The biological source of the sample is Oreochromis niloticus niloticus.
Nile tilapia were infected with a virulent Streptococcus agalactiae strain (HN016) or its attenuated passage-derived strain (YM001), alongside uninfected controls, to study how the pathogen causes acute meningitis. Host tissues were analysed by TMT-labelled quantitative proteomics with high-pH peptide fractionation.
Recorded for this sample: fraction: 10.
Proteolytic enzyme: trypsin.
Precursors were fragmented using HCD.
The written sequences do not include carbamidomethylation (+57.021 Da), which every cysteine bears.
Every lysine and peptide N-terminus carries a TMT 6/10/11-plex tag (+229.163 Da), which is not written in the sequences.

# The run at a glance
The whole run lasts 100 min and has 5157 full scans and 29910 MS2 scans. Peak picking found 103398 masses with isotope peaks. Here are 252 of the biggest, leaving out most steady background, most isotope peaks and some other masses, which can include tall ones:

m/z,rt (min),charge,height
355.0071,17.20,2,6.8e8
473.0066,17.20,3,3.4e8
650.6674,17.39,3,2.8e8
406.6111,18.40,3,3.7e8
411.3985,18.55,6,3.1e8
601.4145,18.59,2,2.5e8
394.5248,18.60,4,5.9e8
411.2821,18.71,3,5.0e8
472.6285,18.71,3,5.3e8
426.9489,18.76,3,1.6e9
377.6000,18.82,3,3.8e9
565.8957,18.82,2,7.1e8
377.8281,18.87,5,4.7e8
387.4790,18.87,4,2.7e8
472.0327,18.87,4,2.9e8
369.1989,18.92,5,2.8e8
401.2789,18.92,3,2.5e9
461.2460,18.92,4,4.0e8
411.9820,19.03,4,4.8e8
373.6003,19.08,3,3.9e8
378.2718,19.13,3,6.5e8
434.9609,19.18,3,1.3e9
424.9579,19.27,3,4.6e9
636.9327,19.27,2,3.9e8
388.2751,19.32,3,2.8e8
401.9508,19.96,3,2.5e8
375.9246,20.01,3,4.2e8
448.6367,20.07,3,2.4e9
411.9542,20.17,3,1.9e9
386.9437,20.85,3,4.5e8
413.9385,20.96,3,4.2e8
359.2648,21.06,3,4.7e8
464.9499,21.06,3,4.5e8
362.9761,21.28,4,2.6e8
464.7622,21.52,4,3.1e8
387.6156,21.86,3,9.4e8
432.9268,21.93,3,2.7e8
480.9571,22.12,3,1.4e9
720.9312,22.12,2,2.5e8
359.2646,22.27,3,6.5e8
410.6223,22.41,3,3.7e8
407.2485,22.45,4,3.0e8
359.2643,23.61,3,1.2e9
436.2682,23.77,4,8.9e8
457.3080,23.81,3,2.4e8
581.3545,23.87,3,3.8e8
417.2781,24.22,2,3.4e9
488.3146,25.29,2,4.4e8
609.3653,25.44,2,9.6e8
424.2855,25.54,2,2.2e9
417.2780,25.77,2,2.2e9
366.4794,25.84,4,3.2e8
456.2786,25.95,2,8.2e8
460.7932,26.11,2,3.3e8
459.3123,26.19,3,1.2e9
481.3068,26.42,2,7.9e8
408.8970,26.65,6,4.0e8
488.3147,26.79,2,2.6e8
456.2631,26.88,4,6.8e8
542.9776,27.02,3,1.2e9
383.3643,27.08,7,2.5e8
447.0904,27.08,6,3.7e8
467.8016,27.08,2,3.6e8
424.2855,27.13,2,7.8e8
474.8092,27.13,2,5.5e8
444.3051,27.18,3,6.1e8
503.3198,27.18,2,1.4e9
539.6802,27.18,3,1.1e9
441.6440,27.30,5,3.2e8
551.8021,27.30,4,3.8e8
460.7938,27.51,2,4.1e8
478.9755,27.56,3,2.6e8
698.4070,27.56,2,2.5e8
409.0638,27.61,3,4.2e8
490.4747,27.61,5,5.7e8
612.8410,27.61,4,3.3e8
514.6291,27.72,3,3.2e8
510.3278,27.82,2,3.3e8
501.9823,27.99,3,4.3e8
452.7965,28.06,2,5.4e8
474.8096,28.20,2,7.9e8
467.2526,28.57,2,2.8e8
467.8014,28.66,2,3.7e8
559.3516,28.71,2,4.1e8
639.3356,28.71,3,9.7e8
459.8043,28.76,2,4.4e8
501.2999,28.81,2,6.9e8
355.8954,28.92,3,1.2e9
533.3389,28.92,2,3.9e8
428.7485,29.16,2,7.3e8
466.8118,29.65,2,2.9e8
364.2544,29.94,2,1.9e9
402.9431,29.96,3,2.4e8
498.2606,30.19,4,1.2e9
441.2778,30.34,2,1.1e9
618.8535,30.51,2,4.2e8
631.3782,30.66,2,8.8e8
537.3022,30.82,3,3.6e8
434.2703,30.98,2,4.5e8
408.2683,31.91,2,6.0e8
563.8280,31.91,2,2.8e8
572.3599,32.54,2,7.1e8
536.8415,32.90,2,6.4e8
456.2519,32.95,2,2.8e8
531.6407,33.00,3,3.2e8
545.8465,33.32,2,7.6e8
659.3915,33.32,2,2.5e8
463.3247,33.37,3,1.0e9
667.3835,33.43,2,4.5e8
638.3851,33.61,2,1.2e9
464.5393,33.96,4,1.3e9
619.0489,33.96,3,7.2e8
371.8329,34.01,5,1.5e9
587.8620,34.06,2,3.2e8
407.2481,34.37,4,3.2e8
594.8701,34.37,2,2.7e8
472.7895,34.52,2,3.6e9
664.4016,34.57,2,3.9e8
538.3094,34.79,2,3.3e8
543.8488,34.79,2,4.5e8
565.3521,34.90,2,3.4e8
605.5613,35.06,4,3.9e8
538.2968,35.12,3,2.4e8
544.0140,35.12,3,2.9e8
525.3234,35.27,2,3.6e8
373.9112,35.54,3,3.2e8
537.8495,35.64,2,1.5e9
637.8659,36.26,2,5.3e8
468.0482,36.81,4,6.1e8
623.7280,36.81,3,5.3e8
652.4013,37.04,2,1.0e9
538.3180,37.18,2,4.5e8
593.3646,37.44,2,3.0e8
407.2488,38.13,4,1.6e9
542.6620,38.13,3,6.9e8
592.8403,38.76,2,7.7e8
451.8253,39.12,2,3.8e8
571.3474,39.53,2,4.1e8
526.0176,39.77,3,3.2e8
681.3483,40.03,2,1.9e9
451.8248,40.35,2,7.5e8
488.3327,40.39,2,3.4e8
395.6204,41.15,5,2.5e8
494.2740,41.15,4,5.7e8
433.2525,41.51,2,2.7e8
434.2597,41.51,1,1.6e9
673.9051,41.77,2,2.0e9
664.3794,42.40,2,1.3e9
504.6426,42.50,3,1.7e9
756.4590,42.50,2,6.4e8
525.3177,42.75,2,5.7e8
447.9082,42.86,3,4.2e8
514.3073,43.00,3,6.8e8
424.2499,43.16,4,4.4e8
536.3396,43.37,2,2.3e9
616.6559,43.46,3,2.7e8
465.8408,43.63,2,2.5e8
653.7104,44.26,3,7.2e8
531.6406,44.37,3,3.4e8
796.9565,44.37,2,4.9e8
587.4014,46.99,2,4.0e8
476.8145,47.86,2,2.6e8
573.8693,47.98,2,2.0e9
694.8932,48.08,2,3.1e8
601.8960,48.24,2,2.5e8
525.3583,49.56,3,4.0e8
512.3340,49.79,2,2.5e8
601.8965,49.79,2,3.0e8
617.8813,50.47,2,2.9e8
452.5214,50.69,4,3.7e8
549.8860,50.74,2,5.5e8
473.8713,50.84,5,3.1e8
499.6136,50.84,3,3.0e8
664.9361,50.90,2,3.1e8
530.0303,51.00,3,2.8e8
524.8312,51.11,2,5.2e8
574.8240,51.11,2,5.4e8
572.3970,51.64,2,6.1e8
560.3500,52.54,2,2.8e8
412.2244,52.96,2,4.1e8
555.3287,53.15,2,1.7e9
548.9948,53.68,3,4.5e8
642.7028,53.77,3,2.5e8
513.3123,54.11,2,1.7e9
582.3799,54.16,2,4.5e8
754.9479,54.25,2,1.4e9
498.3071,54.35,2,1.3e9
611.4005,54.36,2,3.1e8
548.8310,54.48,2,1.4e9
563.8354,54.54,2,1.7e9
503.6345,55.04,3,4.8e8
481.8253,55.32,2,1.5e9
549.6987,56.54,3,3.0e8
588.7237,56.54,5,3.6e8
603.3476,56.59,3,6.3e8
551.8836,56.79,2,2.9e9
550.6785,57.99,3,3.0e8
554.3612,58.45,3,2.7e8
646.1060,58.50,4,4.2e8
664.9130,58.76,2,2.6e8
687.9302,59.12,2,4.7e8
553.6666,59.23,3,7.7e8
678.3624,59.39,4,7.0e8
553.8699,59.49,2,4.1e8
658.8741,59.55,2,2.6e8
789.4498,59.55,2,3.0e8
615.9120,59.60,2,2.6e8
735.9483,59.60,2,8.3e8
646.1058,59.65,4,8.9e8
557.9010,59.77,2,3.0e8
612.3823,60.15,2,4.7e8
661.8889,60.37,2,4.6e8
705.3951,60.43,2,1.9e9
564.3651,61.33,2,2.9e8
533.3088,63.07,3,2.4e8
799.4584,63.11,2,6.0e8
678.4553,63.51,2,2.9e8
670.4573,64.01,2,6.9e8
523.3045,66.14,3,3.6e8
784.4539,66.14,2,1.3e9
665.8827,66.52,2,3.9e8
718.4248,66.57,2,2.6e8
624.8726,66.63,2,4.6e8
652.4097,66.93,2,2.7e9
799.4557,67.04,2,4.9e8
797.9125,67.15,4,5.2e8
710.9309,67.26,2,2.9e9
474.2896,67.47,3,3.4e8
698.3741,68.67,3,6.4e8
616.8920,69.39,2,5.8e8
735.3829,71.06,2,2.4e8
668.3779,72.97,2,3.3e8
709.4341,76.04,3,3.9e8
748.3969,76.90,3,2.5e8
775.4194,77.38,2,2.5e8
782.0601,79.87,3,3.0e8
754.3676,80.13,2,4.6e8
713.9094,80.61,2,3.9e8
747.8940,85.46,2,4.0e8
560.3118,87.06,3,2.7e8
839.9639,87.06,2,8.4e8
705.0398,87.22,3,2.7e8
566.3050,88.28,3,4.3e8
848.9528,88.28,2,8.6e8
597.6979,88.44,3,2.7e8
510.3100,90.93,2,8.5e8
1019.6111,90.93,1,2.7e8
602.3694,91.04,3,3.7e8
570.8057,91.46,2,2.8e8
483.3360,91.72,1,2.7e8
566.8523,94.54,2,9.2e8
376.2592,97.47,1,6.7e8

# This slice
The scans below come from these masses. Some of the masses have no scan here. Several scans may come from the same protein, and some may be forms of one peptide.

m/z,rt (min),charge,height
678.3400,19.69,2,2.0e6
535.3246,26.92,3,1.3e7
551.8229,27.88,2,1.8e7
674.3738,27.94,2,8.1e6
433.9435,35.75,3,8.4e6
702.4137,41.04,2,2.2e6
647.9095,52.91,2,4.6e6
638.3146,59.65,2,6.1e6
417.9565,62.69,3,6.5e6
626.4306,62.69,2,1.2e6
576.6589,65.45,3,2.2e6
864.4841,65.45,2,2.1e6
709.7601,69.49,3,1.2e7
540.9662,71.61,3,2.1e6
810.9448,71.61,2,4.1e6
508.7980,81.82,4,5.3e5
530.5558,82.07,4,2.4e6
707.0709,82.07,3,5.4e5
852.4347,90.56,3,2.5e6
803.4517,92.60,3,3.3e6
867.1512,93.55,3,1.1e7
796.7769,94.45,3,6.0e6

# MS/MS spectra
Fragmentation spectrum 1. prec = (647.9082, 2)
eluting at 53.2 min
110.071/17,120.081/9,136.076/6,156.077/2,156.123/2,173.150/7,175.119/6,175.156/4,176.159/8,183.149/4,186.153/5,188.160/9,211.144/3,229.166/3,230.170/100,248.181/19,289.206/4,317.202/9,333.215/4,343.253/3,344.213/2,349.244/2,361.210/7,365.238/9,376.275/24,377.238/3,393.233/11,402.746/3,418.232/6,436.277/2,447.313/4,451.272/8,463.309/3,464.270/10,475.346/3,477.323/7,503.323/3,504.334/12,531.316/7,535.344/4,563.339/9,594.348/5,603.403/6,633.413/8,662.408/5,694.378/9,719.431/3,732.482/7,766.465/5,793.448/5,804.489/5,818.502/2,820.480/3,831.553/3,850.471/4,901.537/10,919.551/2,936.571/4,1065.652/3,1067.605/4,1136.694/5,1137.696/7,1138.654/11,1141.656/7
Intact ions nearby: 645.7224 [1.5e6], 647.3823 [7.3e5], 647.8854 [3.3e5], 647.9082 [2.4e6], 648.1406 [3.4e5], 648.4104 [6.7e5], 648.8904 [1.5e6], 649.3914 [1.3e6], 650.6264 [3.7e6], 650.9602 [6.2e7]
Ion assignments: [(376.275, "y1"), (477.323, "y2"), (633.413, "y4"), (732.482, "y5"), (831.553, "y6"), (317.202, "b1"), (464.270, "b2"), (563.339, "b3"), (662.408, "b4"), (719.431, "b5"), (818.502, "b6"), (919.551, "b7"), (901.537, "b7-H2O"), (289.206, "a1"), (436.277, "a2"), (535.344, "a3"), (120.081, "imm. F"), (230.170, "whole tag")]
Sequences that fit:
#1 SFVVGVTK (near certain)

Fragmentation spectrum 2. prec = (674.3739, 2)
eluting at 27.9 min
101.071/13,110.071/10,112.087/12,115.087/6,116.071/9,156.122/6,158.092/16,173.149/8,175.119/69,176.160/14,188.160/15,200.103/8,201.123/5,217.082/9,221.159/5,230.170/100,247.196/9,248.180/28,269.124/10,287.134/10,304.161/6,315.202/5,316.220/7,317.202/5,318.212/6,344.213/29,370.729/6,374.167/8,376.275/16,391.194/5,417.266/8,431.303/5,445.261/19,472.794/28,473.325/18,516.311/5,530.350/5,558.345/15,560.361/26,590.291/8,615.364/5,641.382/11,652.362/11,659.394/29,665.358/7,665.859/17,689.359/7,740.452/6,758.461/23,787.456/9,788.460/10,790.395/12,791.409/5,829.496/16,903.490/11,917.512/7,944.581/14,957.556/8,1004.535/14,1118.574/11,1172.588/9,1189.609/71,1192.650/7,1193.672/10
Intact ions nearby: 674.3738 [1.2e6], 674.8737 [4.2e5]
Ion assignments: [(175.119, "y1"), (304.161, "y2"), (391.194, "y3"), (590.291, "y5"), (689.359, "y6"), (903.490, "y8"), (1004.535, "y9"), (344.213, "b1"), (445.261, "b2"), (558.345, "b3"), (659.394, "b4"), (758.461, "b5"), (829.496, "b6"), (957.556, "b7"), (158.092, "y1-NH3"), (287.134, "y2-NH3"), (374.167, "y3-NH3"), (641.382, "b4-H2O"), (740.452, "b5-H2O"), (316.220, "a1"), (417.266, "a2"), (530.350, "a3"), (665.859, "precursor-NH3^2"), (101.071, "imm. Q"), (112.087, "imm. R-NH3"), (230.170, "whole tag")]
Sequences that fit:
#1 NTLTVAQSER (near certain)

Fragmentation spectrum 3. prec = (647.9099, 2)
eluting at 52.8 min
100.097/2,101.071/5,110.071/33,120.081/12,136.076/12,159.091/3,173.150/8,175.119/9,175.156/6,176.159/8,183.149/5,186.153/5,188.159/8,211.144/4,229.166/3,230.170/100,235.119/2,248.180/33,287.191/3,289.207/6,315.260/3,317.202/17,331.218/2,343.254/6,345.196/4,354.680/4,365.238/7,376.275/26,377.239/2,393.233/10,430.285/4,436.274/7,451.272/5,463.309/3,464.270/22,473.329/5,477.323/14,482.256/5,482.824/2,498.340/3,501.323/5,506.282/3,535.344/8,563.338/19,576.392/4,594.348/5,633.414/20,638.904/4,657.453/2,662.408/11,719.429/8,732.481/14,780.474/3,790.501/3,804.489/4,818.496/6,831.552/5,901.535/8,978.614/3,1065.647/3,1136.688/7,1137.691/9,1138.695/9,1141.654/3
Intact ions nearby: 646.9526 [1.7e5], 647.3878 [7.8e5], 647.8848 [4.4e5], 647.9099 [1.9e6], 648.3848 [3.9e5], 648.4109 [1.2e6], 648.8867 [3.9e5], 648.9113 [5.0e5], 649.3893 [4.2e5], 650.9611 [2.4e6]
Same precursor as scan 1 and at about the same time. Shared peaks include that scan's b4, b5, b6, y1, y2, y4, y5 and y6.
Ion assignments: [(376.275, "y1"), (477.323, "y2"), (576.392, "y3"), (633.414, "y4"), (732.481, "y5"), (831.552, "y6"), (978.614, "y7"), (317.202, "b1"), (464.270, "b2"), (563.338, "b3"), (662.408, "b4"), (719.429, "b5"), (818.496, "b6"), (901.535, "b7-H2O"), (289.207, "a1"), (436.274, "a2"), (535.344, "a3"), (790.501, "a6"), (638.904, "precursor-H2O^2"), (120.081, "imm. F"), (230.170, "whole tag")]
Sequences that fit:
#1 SFVVGVTK (near certain)

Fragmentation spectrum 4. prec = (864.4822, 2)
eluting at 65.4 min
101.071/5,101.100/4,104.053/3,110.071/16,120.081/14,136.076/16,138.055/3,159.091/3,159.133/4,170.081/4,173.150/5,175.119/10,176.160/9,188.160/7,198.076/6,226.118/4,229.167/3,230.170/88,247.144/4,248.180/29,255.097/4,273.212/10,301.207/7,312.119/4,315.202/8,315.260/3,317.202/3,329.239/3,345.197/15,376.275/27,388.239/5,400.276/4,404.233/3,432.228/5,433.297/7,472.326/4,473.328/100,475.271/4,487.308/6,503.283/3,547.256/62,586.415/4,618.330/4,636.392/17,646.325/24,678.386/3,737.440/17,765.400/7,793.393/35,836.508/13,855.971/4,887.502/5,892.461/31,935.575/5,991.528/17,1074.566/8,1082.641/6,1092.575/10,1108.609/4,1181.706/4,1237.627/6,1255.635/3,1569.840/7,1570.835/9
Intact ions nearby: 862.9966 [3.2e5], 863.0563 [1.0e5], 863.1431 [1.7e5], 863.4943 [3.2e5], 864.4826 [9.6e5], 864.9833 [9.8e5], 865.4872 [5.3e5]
Ion assignments: [(376.275, "y1"), (473.328, "y2"), (636.392, "y3"), (737.440, "y4"), (836.508, "y5"), (935.575, "y6"), (1082.641, "y7"), (1181.706, "y8"), (345.197, "b1"), (432.228, "b2"), (547.256, "b3"), (646.325, "b4"), (793.393, "b5"), (892.461, "b6"), (991.528, "b7"), (1092.575, "b8"), (1255.635, "b9"), (1074.566, "b8-H2O"), (1237.627, "b9-H2O"), (317.202, "a1"), (404.233, "a2"), (618.330, "a4"), (765.400, "a5"), (855.971, "precursor-NH3^2"), (247.144, "internal-VF"), (120.081, "imm. F"), (136.076, "imm. Y"), (230.170, "whole tag")]
Sequences that fit:
#1 DSDVFVVTYPK (near certain)

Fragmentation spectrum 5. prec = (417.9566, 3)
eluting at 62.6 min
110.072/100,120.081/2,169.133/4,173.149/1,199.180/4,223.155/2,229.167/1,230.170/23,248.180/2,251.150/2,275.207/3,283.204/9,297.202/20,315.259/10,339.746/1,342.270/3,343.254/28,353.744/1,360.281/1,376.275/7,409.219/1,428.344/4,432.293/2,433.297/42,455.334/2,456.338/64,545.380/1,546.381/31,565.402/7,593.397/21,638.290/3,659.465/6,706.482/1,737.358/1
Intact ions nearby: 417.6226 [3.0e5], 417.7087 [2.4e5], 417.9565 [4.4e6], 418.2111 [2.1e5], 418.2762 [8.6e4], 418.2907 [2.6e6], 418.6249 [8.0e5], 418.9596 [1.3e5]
Ion assignments: [(376.275, "y1"), (433.297, "y2"), (546.381, "y3"), (659.465, "y4"), (343.254, "b1"), (456.338, "b2"), (593.397, "b3"), (297.202, "b3^2"), (706.482, "b4"), (353.744, "b4^2"), (315.259, "a1"), (428.344, "a2"), (565.402, "a3"), (223.155, "internal-LH-CO"), (251.150, "internal-LH"), (110.072, "imm. H"), (230.170, "whole tag")]
Sequences that fit:
#1 ILHLLGK (very likely)

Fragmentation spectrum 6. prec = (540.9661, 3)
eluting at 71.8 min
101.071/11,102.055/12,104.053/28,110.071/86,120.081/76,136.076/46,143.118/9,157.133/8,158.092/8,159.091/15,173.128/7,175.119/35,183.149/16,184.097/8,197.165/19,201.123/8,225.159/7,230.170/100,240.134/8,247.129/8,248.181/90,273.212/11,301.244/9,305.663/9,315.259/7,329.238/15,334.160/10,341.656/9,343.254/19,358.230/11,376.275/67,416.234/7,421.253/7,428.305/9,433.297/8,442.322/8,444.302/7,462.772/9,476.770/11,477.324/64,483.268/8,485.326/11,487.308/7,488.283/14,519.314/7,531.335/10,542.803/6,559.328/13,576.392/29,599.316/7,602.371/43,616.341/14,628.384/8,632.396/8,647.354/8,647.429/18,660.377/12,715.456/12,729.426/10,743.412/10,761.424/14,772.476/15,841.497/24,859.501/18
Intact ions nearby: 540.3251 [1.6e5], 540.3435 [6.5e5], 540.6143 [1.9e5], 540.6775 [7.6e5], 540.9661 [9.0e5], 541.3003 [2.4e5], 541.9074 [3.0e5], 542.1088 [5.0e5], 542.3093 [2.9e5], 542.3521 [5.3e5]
Ion assignments: [(175.119, "y1"), (488.283, "y4"), (616.341, "y5"), (729.426, "y6"), (343.254, "b1"), (444.302, "b2"), (559.328, "b3"), (660.377, "b4"), (761.424, "b5"), (158.092, "y1-NH3"), (599.316, "y5-NH3"), (743.412, "b5-H2O"), (315.259, "a1"), (531.335, "a3"), (101.071, "imm. Q"), (102.055, "imm. E"), (104.053, "imm. M"), (230.170, "whole tag")]
Sequences that fit:
#1 ITDTTMLQAIER (near certain)

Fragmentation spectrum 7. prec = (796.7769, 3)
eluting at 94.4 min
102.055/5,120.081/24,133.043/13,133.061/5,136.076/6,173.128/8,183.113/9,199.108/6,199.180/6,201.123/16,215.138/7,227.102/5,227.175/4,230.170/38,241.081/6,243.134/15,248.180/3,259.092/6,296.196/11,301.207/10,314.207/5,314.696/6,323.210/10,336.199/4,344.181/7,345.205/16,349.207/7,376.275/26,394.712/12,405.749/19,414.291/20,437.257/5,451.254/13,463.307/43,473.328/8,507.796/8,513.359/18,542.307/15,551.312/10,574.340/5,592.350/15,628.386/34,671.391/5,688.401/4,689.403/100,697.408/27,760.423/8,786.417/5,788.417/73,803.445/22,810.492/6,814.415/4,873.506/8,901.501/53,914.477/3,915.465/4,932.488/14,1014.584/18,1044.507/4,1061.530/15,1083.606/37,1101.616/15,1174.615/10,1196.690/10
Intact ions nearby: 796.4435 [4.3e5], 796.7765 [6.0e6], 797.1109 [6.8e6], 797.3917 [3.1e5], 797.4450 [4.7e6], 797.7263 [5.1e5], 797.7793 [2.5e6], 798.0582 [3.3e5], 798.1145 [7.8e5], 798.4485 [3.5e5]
Ion assignments: [(376.275, "y1"), (463.307, "y2"), (592.350, "y3"), (689.403, "y4"), (345.205, "y4^2"), (803.445, "y5"), (932.488, "y6"), (1061.530, "y7"), (1174.615, "y8"), (301.207, "b1"), (414.291, "b2"), (513.359, "b3"), (628.386, "b4"), (788.417, "b5"), (901.501, "b6"), (1014.584, "b7"), (1101.616, "b8"), (574.340, "y3-H2O"), (671.391, "y4-H2O"), (336.199, "y4-H2O^2"), (786.417, "y5-NH3"), (914.477, "y6-H2O"), (915.465, "y6-NH3"), (1044.507, "y7-NH3"), (1083.606, "b8-H2O"), (1196.690, "b9-H2O"), (760.423, "a5"), (873.506, "a6"), (173.128, "internal-IS-CO"), (183.113, "internal-IS-H2O"), (199.108, "internal-PE-CO"), (199.180, "internal-II-CO"), (201.123, "internal-IS"), (215.138, "internal-IE-CO"), (227.102, "internal-PE"), (227.175, "internal-II"), (241.081, "internal-EE-H2O"), (243.134, "internal-IE"), (259.092, "internal-EE"), (296.196, "internal-IIS-H2O"), (314.207, "internal-IIS"), (102.055, "imm. E"), (133.043, "imm. C(cam)"), (230.170, "whole tag")]
Sequences that fit:
#1 AIVDCIISIIEENPESK (near certain)

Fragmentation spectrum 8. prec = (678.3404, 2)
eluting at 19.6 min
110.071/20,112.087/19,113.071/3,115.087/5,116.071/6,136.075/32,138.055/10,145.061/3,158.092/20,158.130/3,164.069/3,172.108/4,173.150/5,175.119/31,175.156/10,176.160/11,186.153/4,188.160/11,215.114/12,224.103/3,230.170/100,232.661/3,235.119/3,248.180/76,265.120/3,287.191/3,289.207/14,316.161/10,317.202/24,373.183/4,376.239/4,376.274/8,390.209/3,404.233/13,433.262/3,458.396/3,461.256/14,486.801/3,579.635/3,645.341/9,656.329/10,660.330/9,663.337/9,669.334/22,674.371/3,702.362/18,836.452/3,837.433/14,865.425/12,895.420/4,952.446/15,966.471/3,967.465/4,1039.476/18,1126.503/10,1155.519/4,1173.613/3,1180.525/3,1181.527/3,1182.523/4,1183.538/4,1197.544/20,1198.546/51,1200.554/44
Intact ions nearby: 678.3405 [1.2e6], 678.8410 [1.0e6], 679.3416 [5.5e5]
Ion assignments: [(175.119, "y1"), (390.209, "y4"), (895.420, "y9"), (952.446, "y10"), (1039.476, "y11"), (317.202, "b1"), (404.233, "b2"), (461.256, "b3"), (645.341, "b5"), (702.362, "b6"), (865.425, "b7"), (966.471, "b8"), (158.092, "y1-NH3"), (215.114, "y2-NH3"), (316.161, "y3-NH3"), (373.183, "y4-NH3"), (289.207, "a1"), (376.239, "a2"), (433.262, "a3"), (674.371, "a6"), (837.433, "a7"), (669.334, "precursor-H2O^2"), (112.087, "imm. R-NH3"), (136.075, "imm. Y"), (230.170, "whole tag")]
Sequences that fit:
#1 SSGPSGYTGTGR (near certain)

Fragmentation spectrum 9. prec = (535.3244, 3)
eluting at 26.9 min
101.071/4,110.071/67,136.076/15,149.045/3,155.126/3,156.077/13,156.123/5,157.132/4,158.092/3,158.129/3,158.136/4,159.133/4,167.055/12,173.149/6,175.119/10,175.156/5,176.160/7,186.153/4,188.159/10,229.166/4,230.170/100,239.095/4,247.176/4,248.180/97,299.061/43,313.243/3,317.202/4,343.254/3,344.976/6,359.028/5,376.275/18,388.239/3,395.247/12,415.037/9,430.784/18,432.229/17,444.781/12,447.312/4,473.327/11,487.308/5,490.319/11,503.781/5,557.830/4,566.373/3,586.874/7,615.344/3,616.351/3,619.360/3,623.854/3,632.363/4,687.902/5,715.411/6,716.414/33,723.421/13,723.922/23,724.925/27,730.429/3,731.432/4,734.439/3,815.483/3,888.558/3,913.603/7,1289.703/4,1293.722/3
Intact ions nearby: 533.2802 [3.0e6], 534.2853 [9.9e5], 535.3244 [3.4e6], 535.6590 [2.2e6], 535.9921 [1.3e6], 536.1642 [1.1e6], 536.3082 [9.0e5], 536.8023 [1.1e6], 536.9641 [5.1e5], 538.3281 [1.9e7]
Ion assignments: [(376.275, "y1"), (490.319, "y2"), (619.360, "y3"), (716.414, "y4"), (815.483, "y5"), (586.874, "y6^2"), (317.202, "b1"), (432.229, "b2"), (395.247, "b3^2"), (888.558, "b4"), (444.781, "b4^2"), (557.830, "b6^2"), (230.170, "whole tag")]
Sequences that fit:
#1 SDKVPENK (near certain)

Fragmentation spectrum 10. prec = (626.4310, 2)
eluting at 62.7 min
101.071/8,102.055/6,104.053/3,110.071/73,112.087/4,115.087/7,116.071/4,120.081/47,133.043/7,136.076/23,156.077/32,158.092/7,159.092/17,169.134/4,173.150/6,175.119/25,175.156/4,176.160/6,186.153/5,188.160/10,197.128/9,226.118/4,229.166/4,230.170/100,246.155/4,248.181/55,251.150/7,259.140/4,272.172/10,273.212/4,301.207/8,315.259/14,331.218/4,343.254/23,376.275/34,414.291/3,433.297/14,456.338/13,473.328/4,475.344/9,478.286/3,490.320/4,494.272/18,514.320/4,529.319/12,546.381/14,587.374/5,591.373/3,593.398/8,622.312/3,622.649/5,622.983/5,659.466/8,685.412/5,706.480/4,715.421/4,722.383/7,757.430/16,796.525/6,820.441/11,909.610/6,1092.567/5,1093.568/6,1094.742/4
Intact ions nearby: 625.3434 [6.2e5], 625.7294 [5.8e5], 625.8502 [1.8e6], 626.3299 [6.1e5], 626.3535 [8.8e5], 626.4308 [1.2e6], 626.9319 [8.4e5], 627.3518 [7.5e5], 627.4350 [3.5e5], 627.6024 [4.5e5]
Same neutral mass as scan 5, in a different charge state and at about the same time. Recurring here: scan 5's b1, b2, b3, b4, y1, y2, y3 and y4.
Ion assignments: [(376.275, "y1"), (433.297, "y2"), (546.381, "y3"), (659.466, "y4"), (796.525, "y5"), (909.610, "y6"), (343.254, "b1"), (456.338, "b2"), (593.398, "b3"), (706.480, "b4"), (315.259, "a1"), (110.071, "imm. H"), (230.170, "whole tag")]
Sequences that fit:
#1 ILHLLGK (very likely)
Probable second peptide in the scan: ALDIDFATR, charge 2, m/z 625.85; its peaks: y1 175.119, b2 414.291, y4 494.272, b3 529.319, y6 722.383, b5 757.430

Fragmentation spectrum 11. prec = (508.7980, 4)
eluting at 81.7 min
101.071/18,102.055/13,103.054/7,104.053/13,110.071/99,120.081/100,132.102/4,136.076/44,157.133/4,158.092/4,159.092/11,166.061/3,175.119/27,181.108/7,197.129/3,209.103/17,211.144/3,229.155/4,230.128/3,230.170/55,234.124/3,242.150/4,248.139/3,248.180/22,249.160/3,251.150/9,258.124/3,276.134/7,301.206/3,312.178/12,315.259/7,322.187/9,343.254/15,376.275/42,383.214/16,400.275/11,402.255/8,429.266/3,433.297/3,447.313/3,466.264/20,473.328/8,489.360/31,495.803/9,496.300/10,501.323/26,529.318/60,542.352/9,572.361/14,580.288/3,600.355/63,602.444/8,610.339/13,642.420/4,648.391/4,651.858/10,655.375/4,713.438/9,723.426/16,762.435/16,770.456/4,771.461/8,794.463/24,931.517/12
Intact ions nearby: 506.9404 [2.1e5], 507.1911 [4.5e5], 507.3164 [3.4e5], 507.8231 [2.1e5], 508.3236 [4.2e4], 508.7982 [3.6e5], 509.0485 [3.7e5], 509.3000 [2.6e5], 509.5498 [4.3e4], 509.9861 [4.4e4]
Ion assignments: [(175.119, "y1"), (312.178, "y2"), (383.214, "y3"), (496.300, "y4"), (610.339, "y5"), (723.426, "y6"), (794.463, "y7"), (931.517, "y8"), (466.264, "y8^2"), (343.254, "b1"), (400.275, "b2"), (529.318, "b3"), (600.355, "b4"), (713.438, "b5"), (655.375, "b10^2"), (158.092, "y1-NH3"), (651.858, "y11-NH3^2"), (315.259, "a1"), (501.323, "a3"), (572.361, "a4"), (181.108, "internal-HA-CO"), (209.103, "internal-HA"), (242.150, "internal-IQ"), (248.139, "internal-QF-CO"), (251.150, "internal-LH"), (276.134, "internal-QF"), (322.187, "internal-LHA"), (101.071, "imm. Q"), (102.055, "imm. E"), (110.071, "imm. H"), (120.081, "imm. F"), (230.170, "whole tag")]
Sequences that fit:
#1 IGEAIQFLHAINIAHR (near certain)

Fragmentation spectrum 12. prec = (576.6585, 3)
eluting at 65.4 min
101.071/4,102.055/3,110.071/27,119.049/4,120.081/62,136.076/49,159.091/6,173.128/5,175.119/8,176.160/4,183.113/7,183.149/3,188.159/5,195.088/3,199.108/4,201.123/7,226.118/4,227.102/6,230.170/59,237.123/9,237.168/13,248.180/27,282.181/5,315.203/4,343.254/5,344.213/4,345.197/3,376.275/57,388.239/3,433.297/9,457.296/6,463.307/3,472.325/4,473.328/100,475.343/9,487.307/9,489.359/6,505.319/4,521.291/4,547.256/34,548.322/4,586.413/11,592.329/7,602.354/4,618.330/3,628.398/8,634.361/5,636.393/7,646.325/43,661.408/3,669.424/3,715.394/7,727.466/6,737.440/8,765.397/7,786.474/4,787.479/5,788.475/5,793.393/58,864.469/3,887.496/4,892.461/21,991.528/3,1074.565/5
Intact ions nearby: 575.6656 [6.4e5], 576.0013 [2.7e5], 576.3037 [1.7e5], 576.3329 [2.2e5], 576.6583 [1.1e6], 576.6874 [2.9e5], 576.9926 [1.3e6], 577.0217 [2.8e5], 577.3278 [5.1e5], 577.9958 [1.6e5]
The same neutral mass as scan 4, at another charge and at about the same time. Shared peaks include that scan's b4, b5, b6, b7, y1, y2, y3 and y4.
Ion assignments: [(376.275, "y1"), (473.328, "y2"), (237.168, "y2^2"), (636.393, "y3"), (737.440, "y4"), (345.197, "b1"), (547.256, "b3"), (646.325, "b4"), (793.393, "b5"), (892.461, "b6"), (991.528, "b7"), (1074.565, "b8-H2O"), (618.330, "a4"), (765.397, "a5"), (864.469, "a6"), (173.128, "internal-VT-CO"), (183.113, "internal-VT-H2O"), (201.123, "internal-VT"), (120.081, "imm. F"), (136.076, "imm. Y"), (230.170, "whole tag")]
Sequences that fit:
#1 DSDVFVVTYPK (near certain)

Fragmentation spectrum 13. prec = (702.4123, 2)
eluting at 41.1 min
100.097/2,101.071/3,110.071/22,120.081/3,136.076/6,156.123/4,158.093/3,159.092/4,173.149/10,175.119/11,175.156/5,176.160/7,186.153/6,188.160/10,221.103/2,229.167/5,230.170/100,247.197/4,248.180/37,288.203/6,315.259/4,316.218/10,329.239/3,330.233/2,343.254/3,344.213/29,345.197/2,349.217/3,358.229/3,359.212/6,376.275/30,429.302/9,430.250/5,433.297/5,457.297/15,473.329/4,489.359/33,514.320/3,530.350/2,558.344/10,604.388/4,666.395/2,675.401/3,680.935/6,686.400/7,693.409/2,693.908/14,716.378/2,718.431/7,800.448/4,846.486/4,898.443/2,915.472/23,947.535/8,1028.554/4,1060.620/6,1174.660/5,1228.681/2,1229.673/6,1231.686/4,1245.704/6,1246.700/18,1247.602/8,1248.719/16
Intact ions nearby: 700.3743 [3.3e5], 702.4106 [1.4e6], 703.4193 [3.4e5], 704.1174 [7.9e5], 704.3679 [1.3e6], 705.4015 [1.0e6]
Ion assignments: [(376.275, "y1"), (489.359, "y2"), (604.388, "y3"), (718.431, "y4"), (846.486, "y5"), (947.535, "y6"), (1060.620, "y7"), (344.213, "b1"), (457.297, "b2"), (558.344, "b3"), (686.400, "b4"), (800.448, "b5"), (915.472, "b6"), (1028.554, "b7"), (898.443, "b6-NH3"), (316.218, "a1"), (429.302, "a2"), (530.350, "a3"), (693.409, "precursor-H2O^2"), (693.908, "precursor-NH3^2"), (101.071, "imm. Q"), (230.170, "whole tag")]
Sequences that fit:
#1 NLTQNDLK (near certain)

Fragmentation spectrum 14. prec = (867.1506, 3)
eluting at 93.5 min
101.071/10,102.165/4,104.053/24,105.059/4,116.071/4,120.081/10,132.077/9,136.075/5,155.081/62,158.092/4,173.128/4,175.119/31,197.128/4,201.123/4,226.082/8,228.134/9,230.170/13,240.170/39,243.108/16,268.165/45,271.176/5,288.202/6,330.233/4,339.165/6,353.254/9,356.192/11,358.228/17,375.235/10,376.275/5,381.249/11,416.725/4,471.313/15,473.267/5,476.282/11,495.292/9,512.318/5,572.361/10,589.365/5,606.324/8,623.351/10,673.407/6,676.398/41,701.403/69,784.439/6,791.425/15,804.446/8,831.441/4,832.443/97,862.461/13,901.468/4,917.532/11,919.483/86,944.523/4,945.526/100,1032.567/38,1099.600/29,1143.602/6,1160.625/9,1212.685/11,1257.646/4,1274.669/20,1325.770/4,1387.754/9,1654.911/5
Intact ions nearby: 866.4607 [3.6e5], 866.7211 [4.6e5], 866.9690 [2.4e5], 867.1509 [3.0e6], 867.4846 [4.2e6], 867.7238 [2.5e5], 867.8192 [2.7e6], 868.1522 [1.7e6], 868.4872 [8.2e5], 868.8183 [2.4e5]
Ion assignments: [(175.119, "y1"), (288.202, "y2"), (375.235, "y3"), (476.282, "y4"), (589.365, "y5"), (676.398, "y6"), (791.425, "y7"), (862.461, "y8"), (919.483, "y9"), (1032.567, "y10"), (1160.625, "y11"), (1274.669, "y12"), (1387.754, "y13"), (1654.911, "y16"), (358.228, "b1"), (471.313, "b2"), (572.361, "b3"), (701.403, "b4"), (832.443, "b5"), (945.526, "b6"), (1099.600, "b8"), (1212.685, "b9"), (1325.770, "b10"), (158.092, "y1-NH3"), (271.176, "y2-NH3"), (901.468, "y9-H2O"), (1143.602, "y11-NH3"), (1257.646, "y12-NH3"), (330.233, "a1"), (673.407, "a4"), (804.446, "a5"), (917.532, "a6"), (155.081, "internal-PG"), (173.128, "internal-SL-CO"), (201.123, "internal-SL"), (228.134, "internal-LN"), (243.108, "internal-NQ"), (268.165, "internal-LPG"), (356.192, "internal-LNQ"), (381.249, "internal-LPGI"), (495.292, "internal-PGILN"), (623.351, "internal-PGILNQ"), (101.071, "imm. Q"), (104.053, "imm. M"), (230.170, "whole tag")]
Sequences that fit:
#1 QLTEMLPGILNQLGADSLTSLR (near certain)

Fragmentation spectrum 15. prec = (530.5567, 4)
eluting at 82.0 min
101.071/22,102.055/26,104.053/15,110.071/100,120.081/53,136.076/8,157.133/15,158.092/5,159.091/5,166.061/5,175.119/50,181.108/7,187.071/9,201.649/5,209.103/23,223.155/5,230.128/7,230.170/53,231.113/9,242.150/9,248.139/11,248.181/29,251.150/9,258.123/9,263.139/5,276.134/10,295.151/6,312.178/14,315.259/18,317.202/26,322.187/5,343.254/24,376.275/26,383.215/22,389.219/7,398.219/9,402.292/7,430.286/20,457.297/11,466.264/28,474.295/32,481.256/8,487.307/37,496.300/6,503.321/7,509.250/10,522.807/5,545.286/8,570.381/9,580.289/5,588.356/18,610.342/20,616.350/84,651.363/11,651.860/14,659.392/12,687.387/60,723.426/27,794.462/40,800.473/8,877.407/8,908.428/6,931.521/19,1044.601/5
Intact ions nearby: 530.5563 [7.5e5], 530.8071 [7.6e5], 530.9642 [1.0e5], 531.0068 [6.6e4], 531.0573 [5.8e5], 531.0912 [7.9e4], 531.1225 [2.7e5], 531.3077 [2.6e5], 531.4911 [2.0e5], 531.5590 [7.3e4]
Compared with scan 11, the neutral mass is about 87.03 Da heavier. Recurring here: scan 11's y2, y3, y4, y5, y6, y7, y8 and y8^2. Shifted by that mass: that scan's b1 to 430.286 (b2 here), b2 to 487.307 (b3 here), b3 to 616.350 (b4 here), b4 to 687.387 (b5 here), b5 to 800.473 (b6 here).
Ion assignments: [(175.119, "y1"), (312.178, "y2"), (383.215, "y3"), (496.300, "y4"), (610.342, "y5"), (723.426, "y6"), (794.462, "y7"), (931.521, "y8"), (466.264, "y8^2"), (1044.601, "y9"), (522.807, "y9^2"), (317.202, "b1"), (430.286, "b2"), (487.307, "b3"), (616.350, "b4"), (687.387, "b5"), (800.473, "b6"), (158.092, "y1-NH3"), (295.151, "y2-NH3"), (389.219, "y7-NH3^2"), (651.860, "y11-NH3^2"), (402.292, "a2"), (588.356, "a4"), (659.392, "a5"), (181.108, "internal-HA-CO"), (187.071, "internal-GE"), (209.103, "internal-HA"), (223.155, "internal-LH-CO"), (242.150, "internal-IQ"), (248.139, "internal-QF-CO"), (251.150, "internal-LH"), (276.134, "internal-QF"), (322.187, "internal-LHA"), (398.219, "internal-FLH"), (101.071, "imm. Q"), (102.055, "imm. E"), (110.071, "imm. H"), (120.081, "imm. F"), (230.170, "whole tag")]
Sequences that fit:
#1 SIGEAIQFLHAINIAHR (near certain)

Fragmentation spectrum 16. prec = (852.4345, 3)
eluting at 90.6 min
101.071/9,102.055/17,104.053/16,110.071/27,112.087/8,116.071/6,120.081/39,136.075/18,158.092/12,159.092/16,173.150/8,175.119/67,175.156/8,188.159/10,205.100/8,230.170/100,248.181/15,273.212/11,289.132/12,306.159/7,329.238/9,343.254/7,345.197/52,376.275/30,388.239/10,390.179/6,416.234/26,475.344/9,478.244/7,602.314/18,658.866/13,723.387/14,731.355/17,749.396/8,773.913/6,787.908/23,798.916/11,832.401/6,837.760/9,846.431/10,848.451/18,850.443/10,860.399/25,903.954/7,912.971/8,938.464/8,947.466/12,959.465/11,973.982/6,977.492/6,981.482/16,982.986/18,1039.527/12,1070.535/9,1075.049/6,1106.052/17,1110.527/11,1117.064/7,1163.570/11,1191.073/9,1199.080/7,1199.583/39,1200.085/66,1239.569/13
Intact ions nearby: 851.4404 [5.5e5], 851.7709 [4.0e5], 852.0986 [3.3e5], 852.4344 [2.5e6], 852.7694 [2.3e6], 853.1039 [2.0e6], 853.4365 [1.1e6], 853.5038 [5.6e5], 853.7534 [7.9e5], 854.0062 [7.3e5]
Ion assignments: [(175.119, "y1"), (306.159, "y2"), (478.244, "y4"), (749.396, "y7"), (850.443, "y8"), (981.482, "y9"), (1110.527, "y10"), (1239.569, "y11"), (798.916, "y12^2"), (848.451, "y13^2"), (912.971, "y14^2"), (977.492, "y15^2"), (1070.535, "y16^2"), (1106.052, "y17^2"), (345.197, "b1"), (416.234, "b2"), (602.314, "b3"), (731.355, "b4"), (860.399, "b5"), (959.465, "b6"), (658.866, "b7^2"), (723.387, "b8^2"), (787.908, "b9^2"), (903.954, "b11^2"), (947.466, "b12^2"), (982.986, "b13^2"), (1039.527, "b14^2"), (1075.049, "b15^2"), (158.092, "y1-NH3"), (289.132, "y2-NH3"), (390.179, "y3-NH3"), (938.464, "b12-H2O^2"), (973.982, "b13-H2O^2"), (1117.064, "b16-NH3^2"), (388.239, "a2"), (832.401, "a5"), (846.431, "precursor-H2O^3"), (102.055, "imm. E"), (104.053, "imm. M"), (112.087, "imm. R-NH3"), (159.092, "imm. W"), (230.170, "whole tag")]
Sequences that fit:
#1 DAWEEVKEEMTSALATMR (near certain)

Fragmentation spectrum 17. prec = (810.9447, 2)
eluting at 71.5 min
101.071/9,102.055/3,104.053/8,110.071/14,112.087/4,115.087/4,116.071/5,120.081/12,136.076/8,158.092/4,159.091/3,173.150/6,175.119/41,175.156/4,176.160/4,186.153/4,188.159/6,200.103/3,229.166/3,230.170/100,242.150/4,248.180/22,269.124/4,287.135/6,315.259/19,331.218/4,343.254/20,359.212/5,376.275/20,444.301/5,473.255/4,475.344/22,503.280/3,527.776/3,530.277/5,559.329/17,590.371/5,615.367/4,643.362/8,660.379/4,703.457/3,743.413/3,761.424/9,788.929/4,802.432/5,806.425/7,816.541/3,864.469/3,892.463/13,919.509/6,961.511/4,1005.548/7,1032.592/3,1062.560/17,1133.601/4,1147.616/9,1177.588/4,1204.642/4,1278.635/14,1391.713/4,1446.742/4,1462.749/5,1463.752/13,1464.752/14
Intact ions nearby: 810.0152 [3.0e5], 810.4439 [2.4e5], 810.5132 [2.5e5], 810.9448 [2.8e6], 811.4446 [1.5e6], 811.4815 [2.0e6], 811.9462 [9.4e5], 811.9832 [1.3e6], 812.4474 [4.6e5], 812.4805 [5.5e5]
The same neutral mass as scan 6, at another charge and at about the same time. Recurring here: scan 6's b1, b2, b3, b4, b5 and y1.
Ion assignments: [(175.119, "y1"), (961.511, "y8"), (1062.560, "y9"), (1177.588, "y10"), (1278.635, "y11"), (343.254, "b1"), (444.301, "b2"), (559.329, "b3"), (660.379, "b4"), (761.424, "b5"), (892.463, "b6"), (1005.548, "b7"), (1133.601, "b8"), (1204.642, "b9"), (158.092, "y1-NH3"), (287.135, "y2-NH3"), (743.413, "b5-H2O"), (315.259, "a1"), (864.469, "a6"), (802.432, "precursor-NH3^2"), (101.071, "imm. Q"), (102.055, "imm. E"), (104.053, "imm. M"), (112.087, "imm. R-NH3"), (230.170, "whole tag")]
Sequences that fit:
#1 ITDTTMLQAIER (near certain)
Probable second peptide in the scan: ENGLYLIDVK, charge 2, m/z 811.48; its peaks: y1 376.275, b2 473.255, y2 475.344, b3 530.277, y3 590.371, b4 643.362, y4 703.457, b5 806.425, y5 816.541, b6 919.509, b7 1032.592, b8 1147.616

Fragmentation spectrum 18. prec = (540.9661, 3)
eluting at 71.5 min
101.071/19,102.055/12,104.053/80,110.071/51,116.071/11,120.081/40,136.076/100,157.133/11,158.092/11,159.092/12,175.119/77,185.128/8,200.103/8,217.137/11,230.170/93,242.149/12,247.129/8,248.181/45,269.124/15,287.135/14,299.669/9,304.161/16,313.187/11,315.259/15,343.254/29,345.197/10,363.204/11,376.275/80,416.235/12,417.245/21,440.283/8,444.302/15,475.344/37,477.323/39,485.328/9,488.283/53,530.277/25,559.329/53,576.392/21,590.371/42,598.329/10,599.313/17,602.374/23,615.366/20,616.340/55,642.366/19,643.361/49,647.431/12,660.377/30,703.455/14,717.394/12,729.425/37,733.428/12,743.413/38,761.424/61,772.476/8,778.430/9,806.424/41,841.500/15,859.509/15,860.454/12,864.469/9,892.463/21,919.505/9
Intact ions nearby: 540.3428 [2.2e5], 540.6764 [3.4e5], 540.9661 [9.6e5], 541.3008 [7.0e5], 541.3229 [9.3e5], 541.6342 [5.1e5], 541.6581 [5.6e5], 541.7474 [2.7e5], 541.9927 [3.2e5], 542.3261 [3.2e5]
Same precursor as scan 6 and at about the same time. Recurring here: scan 6's b2, b3, b4, b5, y1, y4, y5 and y6.
Ion assignments: [(175.119, "y1"), (304.161, "y2"), (417.245, "y3"), (488.283, "y4"), (616.340, "y5"), (729.425, "y6"), (343.254, "b1"), (444.302, "b2"), (559.329, "b3"), (660.377, "b4"), (761.424, "b5"), (892.463, "b6"), (158.092, "y1-NH3"), (287.135, "y2-NH3"), (598.329, "y5-H2O"), (599.313, "y5-NH3"), (299.669, "y5-H2O^2"), (642.366, "b4-H2O"), (743.413, "b5-H2O"), (315.259, "a1"), (733.428, "a5"), (864.469, "a6"), (157.133, "internal-AI-CO"), (185.128, "internal-AI"), (200.103, "internal-QA"), (242.149, "internal-LQ"), (313.187, "internal-LQA"), (101.071, "imm. Q"), (102.055, "imm. E"), (104.053, "imm. M"), (230.170, "whole tag")]
Sequences that fit:
#1 ITDTTMLQAIER (near certain)

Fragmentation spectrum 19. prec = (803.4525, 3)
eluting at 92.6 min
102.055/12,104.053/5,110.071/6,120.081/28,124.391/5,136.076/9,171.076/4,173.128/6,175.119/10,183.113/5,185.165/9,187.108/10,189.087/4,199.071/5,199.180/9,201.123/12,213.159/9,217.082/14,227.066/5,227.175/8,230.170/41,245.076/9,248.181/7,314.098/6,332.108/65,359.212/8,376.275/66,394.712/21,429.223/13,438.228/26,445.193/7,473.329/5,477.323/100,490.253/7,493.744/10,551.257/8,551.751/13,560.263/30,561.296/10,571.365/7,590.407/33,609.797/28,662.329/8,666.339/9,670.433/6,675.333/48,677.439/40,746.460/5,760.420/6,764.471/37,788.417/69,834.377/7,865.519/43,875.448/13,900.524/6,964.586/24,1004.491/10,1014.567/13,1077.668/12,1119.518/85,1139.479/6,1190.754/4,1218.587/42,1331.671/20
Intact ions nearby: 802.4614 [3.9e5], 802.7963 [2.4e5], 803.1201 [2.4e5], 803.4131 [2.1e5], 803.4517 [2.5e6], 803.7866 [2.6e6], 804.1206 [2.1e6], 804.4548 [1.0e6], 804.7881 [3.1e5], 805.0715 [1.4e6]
Ion assignments: [(376.275, "y1"), (477.323, "y2"), (590.407, "y3"), (677.439, "y4"), (764.471, "y5"), (865.519, "y6"), (964.586, "y7"), (1077.668, "y8"), (1190.754, "y9"), (359.212, "b1"), (490.253, "b2"), (675.333, "b4"), (788.417, "b5"), (875.448, "b6"), (1004.491, "b7"), (1119.518, "b8"), (1218.587, "b9"), (1331.671, "b10"), (746.460, "y5-H2O"), (760.420, "a5"), (171.076, "internal-TS-H2O"), (173.128, "internal-IS-CO"), (183.113, "internal-IS-H2O"), (185.165, "internal-VI-CO"), (189.087, "internal-TS"), (199.071, "internal-SE-H2O"), (199.180, "internal-II-CO"), (201.123, "internal-IS"), (213.159, "internal-VI"), (217.082, "internal-SE"), (227.066, "internal-ED-H2O"), (227.175, "internal-II"), (245.076, "internal-ED"), (314.098, "internal-SED-H2O"), (332.108, "internal-SED"), (445.193, "internal-ISED"), (102.055, "imm. E"), (104.053, "imm. M"), (230.170, "whole tag")]
Sequences that fit:
#1 EMANISEDVIIVTSSLTK (near certain)

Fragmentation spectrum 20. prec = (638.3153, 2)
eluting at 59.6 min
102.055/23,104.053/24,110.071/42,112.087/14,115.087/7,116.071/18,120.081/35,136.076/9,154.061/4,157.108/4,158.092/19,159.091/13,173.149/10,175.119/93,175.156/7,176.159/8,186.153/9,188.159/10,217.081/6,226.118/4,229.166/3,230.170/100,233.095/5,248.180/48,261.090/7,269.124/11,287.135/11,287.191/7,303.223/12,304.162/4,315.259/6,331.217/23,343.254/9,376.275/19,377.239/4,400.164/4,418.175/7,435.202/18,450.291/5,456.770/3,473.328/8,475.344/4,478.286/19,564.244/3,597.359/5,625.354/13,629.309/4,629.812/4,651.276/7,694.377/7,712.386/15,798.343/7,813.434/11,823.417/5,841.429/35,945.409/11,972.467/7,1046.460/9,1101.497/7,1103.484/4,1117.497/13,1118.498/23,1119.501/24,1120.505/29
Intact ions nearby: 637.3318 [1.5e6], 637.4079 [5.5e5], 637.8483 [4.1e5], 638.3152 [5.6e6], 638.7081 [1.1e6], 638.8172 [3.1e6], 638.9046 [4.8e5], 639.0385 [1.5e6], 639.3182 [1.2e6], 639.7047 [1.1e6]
Ion assignments: [(175.119, "y1"), (304.162, "y2"), (435.202, "y3"), (564.244, "y4"), (651.276, "y5"), (798.343, "y6"), (945.409, "y7"), (331.217, "b1"), (478.286, "b2"), (625.354, "b3"), (712.386, "b4"), (841.429, "b5"), (972.467, "b6"), (157.108, "y1-H2O"), (158.092, "y1-NH3"), (287.135, "y2-NH3"), (418.175, "y3-NH3"), (694.377, "b4-H2O"), (823.417, "b5-H2O"), (303.223, "a1"), (450.291, "a2"), (597.359, "a3"), (813.434, "a5"), (629.309, "precursor-H2O^2"), (217.081, "internal-SE"), (233.095, "internal-EM-CO"), (261.090, "internal-EM"), (102.055, "imm. E"), (104.053, "imm. M"), (112.087, "imm. R-NH3"), (120.081, "imm. F"), (230.170, "whole tag"), (629.812, "precursor-H2O^2 isotope")]
Sequences that fit:
#1 TFFSEMER (near certain)

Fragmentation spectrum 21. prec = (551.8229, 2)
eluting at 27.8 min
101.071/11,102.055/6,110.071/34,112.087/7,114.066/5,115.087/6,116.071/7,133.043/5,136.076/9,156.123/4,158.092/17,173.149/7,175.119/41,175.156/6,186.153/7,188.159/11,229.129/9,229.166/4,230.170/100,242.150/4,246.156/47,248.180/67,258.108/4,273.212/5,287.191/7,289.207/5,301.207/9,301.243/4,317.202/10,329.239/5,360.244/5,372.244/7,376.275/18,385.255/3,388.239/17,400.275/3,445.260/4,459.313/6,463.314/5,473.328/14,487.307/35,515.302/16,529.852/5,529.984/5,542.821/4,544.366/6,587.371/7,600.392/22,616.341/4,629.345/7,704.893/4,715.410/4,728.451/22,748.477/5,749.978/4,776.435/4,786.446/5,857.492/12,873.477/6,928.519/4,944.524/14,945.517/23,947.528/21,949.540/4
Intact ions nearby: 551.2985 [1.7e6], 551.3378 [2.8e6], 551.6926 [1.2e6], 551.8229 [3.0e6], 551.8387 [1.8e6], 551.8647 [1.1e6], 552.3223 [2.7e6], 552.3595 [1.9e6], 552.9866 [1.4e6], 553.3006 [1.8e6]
Ion assignments: [(175.119, "y1"), (246.156, "y2"), (616.341, "y5"), (715.410, "y6"), (786.446, "y7"), (317.202, "b1"), (388.239, "b2"), (487.307, "b3"), (600.392, "b4"), (728.451, "b5"), (857.492, "b6"), (158.092, "y1-NH3"), (229.129, "y2-NH3"), (289.207, "a1"), (360.244, "a2"), (459.313, "a3"), (542.821, "precursor-H2O^2"), (101.071, "imm. Q"), (102.055, "imm. E"), (112.087, "imm. R-NH3"), (230.170, "whole tag")]
Sequences that fit:
#1 SAVLQEAR (near certain)

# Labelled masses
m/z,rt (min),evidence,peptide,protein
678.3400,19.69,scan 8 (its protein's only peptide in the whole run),SSGPSGYTGTGR,RHBDD1 (rests on one peptide)
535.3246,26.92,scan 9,SDKVPENK,COPG2
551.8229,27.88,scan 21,SAVLQEAR,COPG2
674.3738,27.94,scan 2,NTLTVAQSER,Sulfotransferase (A0A669D7S6)
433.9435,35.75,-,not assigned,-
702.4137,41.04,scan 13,NLTQNDLK,ROCK2
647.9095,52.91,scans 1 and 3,SFVVGVTK,pa2g4b
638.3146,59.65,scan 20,TFFSEMER,pa2g4b
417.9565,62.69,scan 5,ILHLLGK,COPG2
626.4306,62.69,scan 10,ILHLLGK,COPG2
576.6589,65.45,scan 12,DSDVFVVTYPK,Sulfotransferase (A0A669D7S6)
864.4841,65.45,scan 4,DSDVFVVTYPK,Sulfotransferase (A0A669D7S6)
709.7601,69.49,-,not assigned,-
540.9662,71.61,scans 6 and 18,ITDTTMLQAIER,COPG2
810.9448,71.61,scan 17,ITDTTMLQAIER,COPG2
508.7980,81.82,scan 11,IGEAIQFLHAINIAHR,MAPKAPK2
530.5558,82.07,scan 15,SIGEAIQFLHAINIAHR,MAPKAPK2
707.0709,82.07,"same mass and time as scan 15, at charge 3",SIGEAIQFLHAINIAHR,MAPKAPK2
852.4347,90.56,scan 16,DAWEEVKEEMTSALATMR,MAPKAPK2
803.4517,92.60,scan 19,EMANISEDVIIVTSSLTK,COPG2
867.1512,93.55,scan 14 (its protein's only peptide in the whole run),QLTEMLPGILNQLGADSLTSLR,BTF3 (rests on one peptide)
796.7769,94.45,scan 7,AIVDCIISIIEENPESK,COPG2

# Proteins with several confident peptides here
- Scans 1, 3 and 20: 2 peptides of Proliferation-associated 2G4, b (pa2g4b, I3K2G4). These scans cover residues 124-131 and 264-271 of its 392 residues.
- Scans 2, 4 and 12: 2 peptides of Sulfotransferase (LOC109194456, A0A669D7S6). These scans cover residues 36-46 and 270-279 of its 298 residues.
- Scans 5, 6, 7, 9, 10, 17, 18, 19 and 21: 6 peptides of Coatomer subunit gamma (COPG2, I3K0F6). These scans cover residues 84-91, 153-170, 190-201, 475-491, 514-520 and 874-881 of its 932 residues.
- Scans 11, 15 and 16: 3 peptides of non-specific serine/threonine protein kinase (MAPKAPK2, A0A669F1J8). These scans cover residues 203-219 and 381-398 of its 434 residues.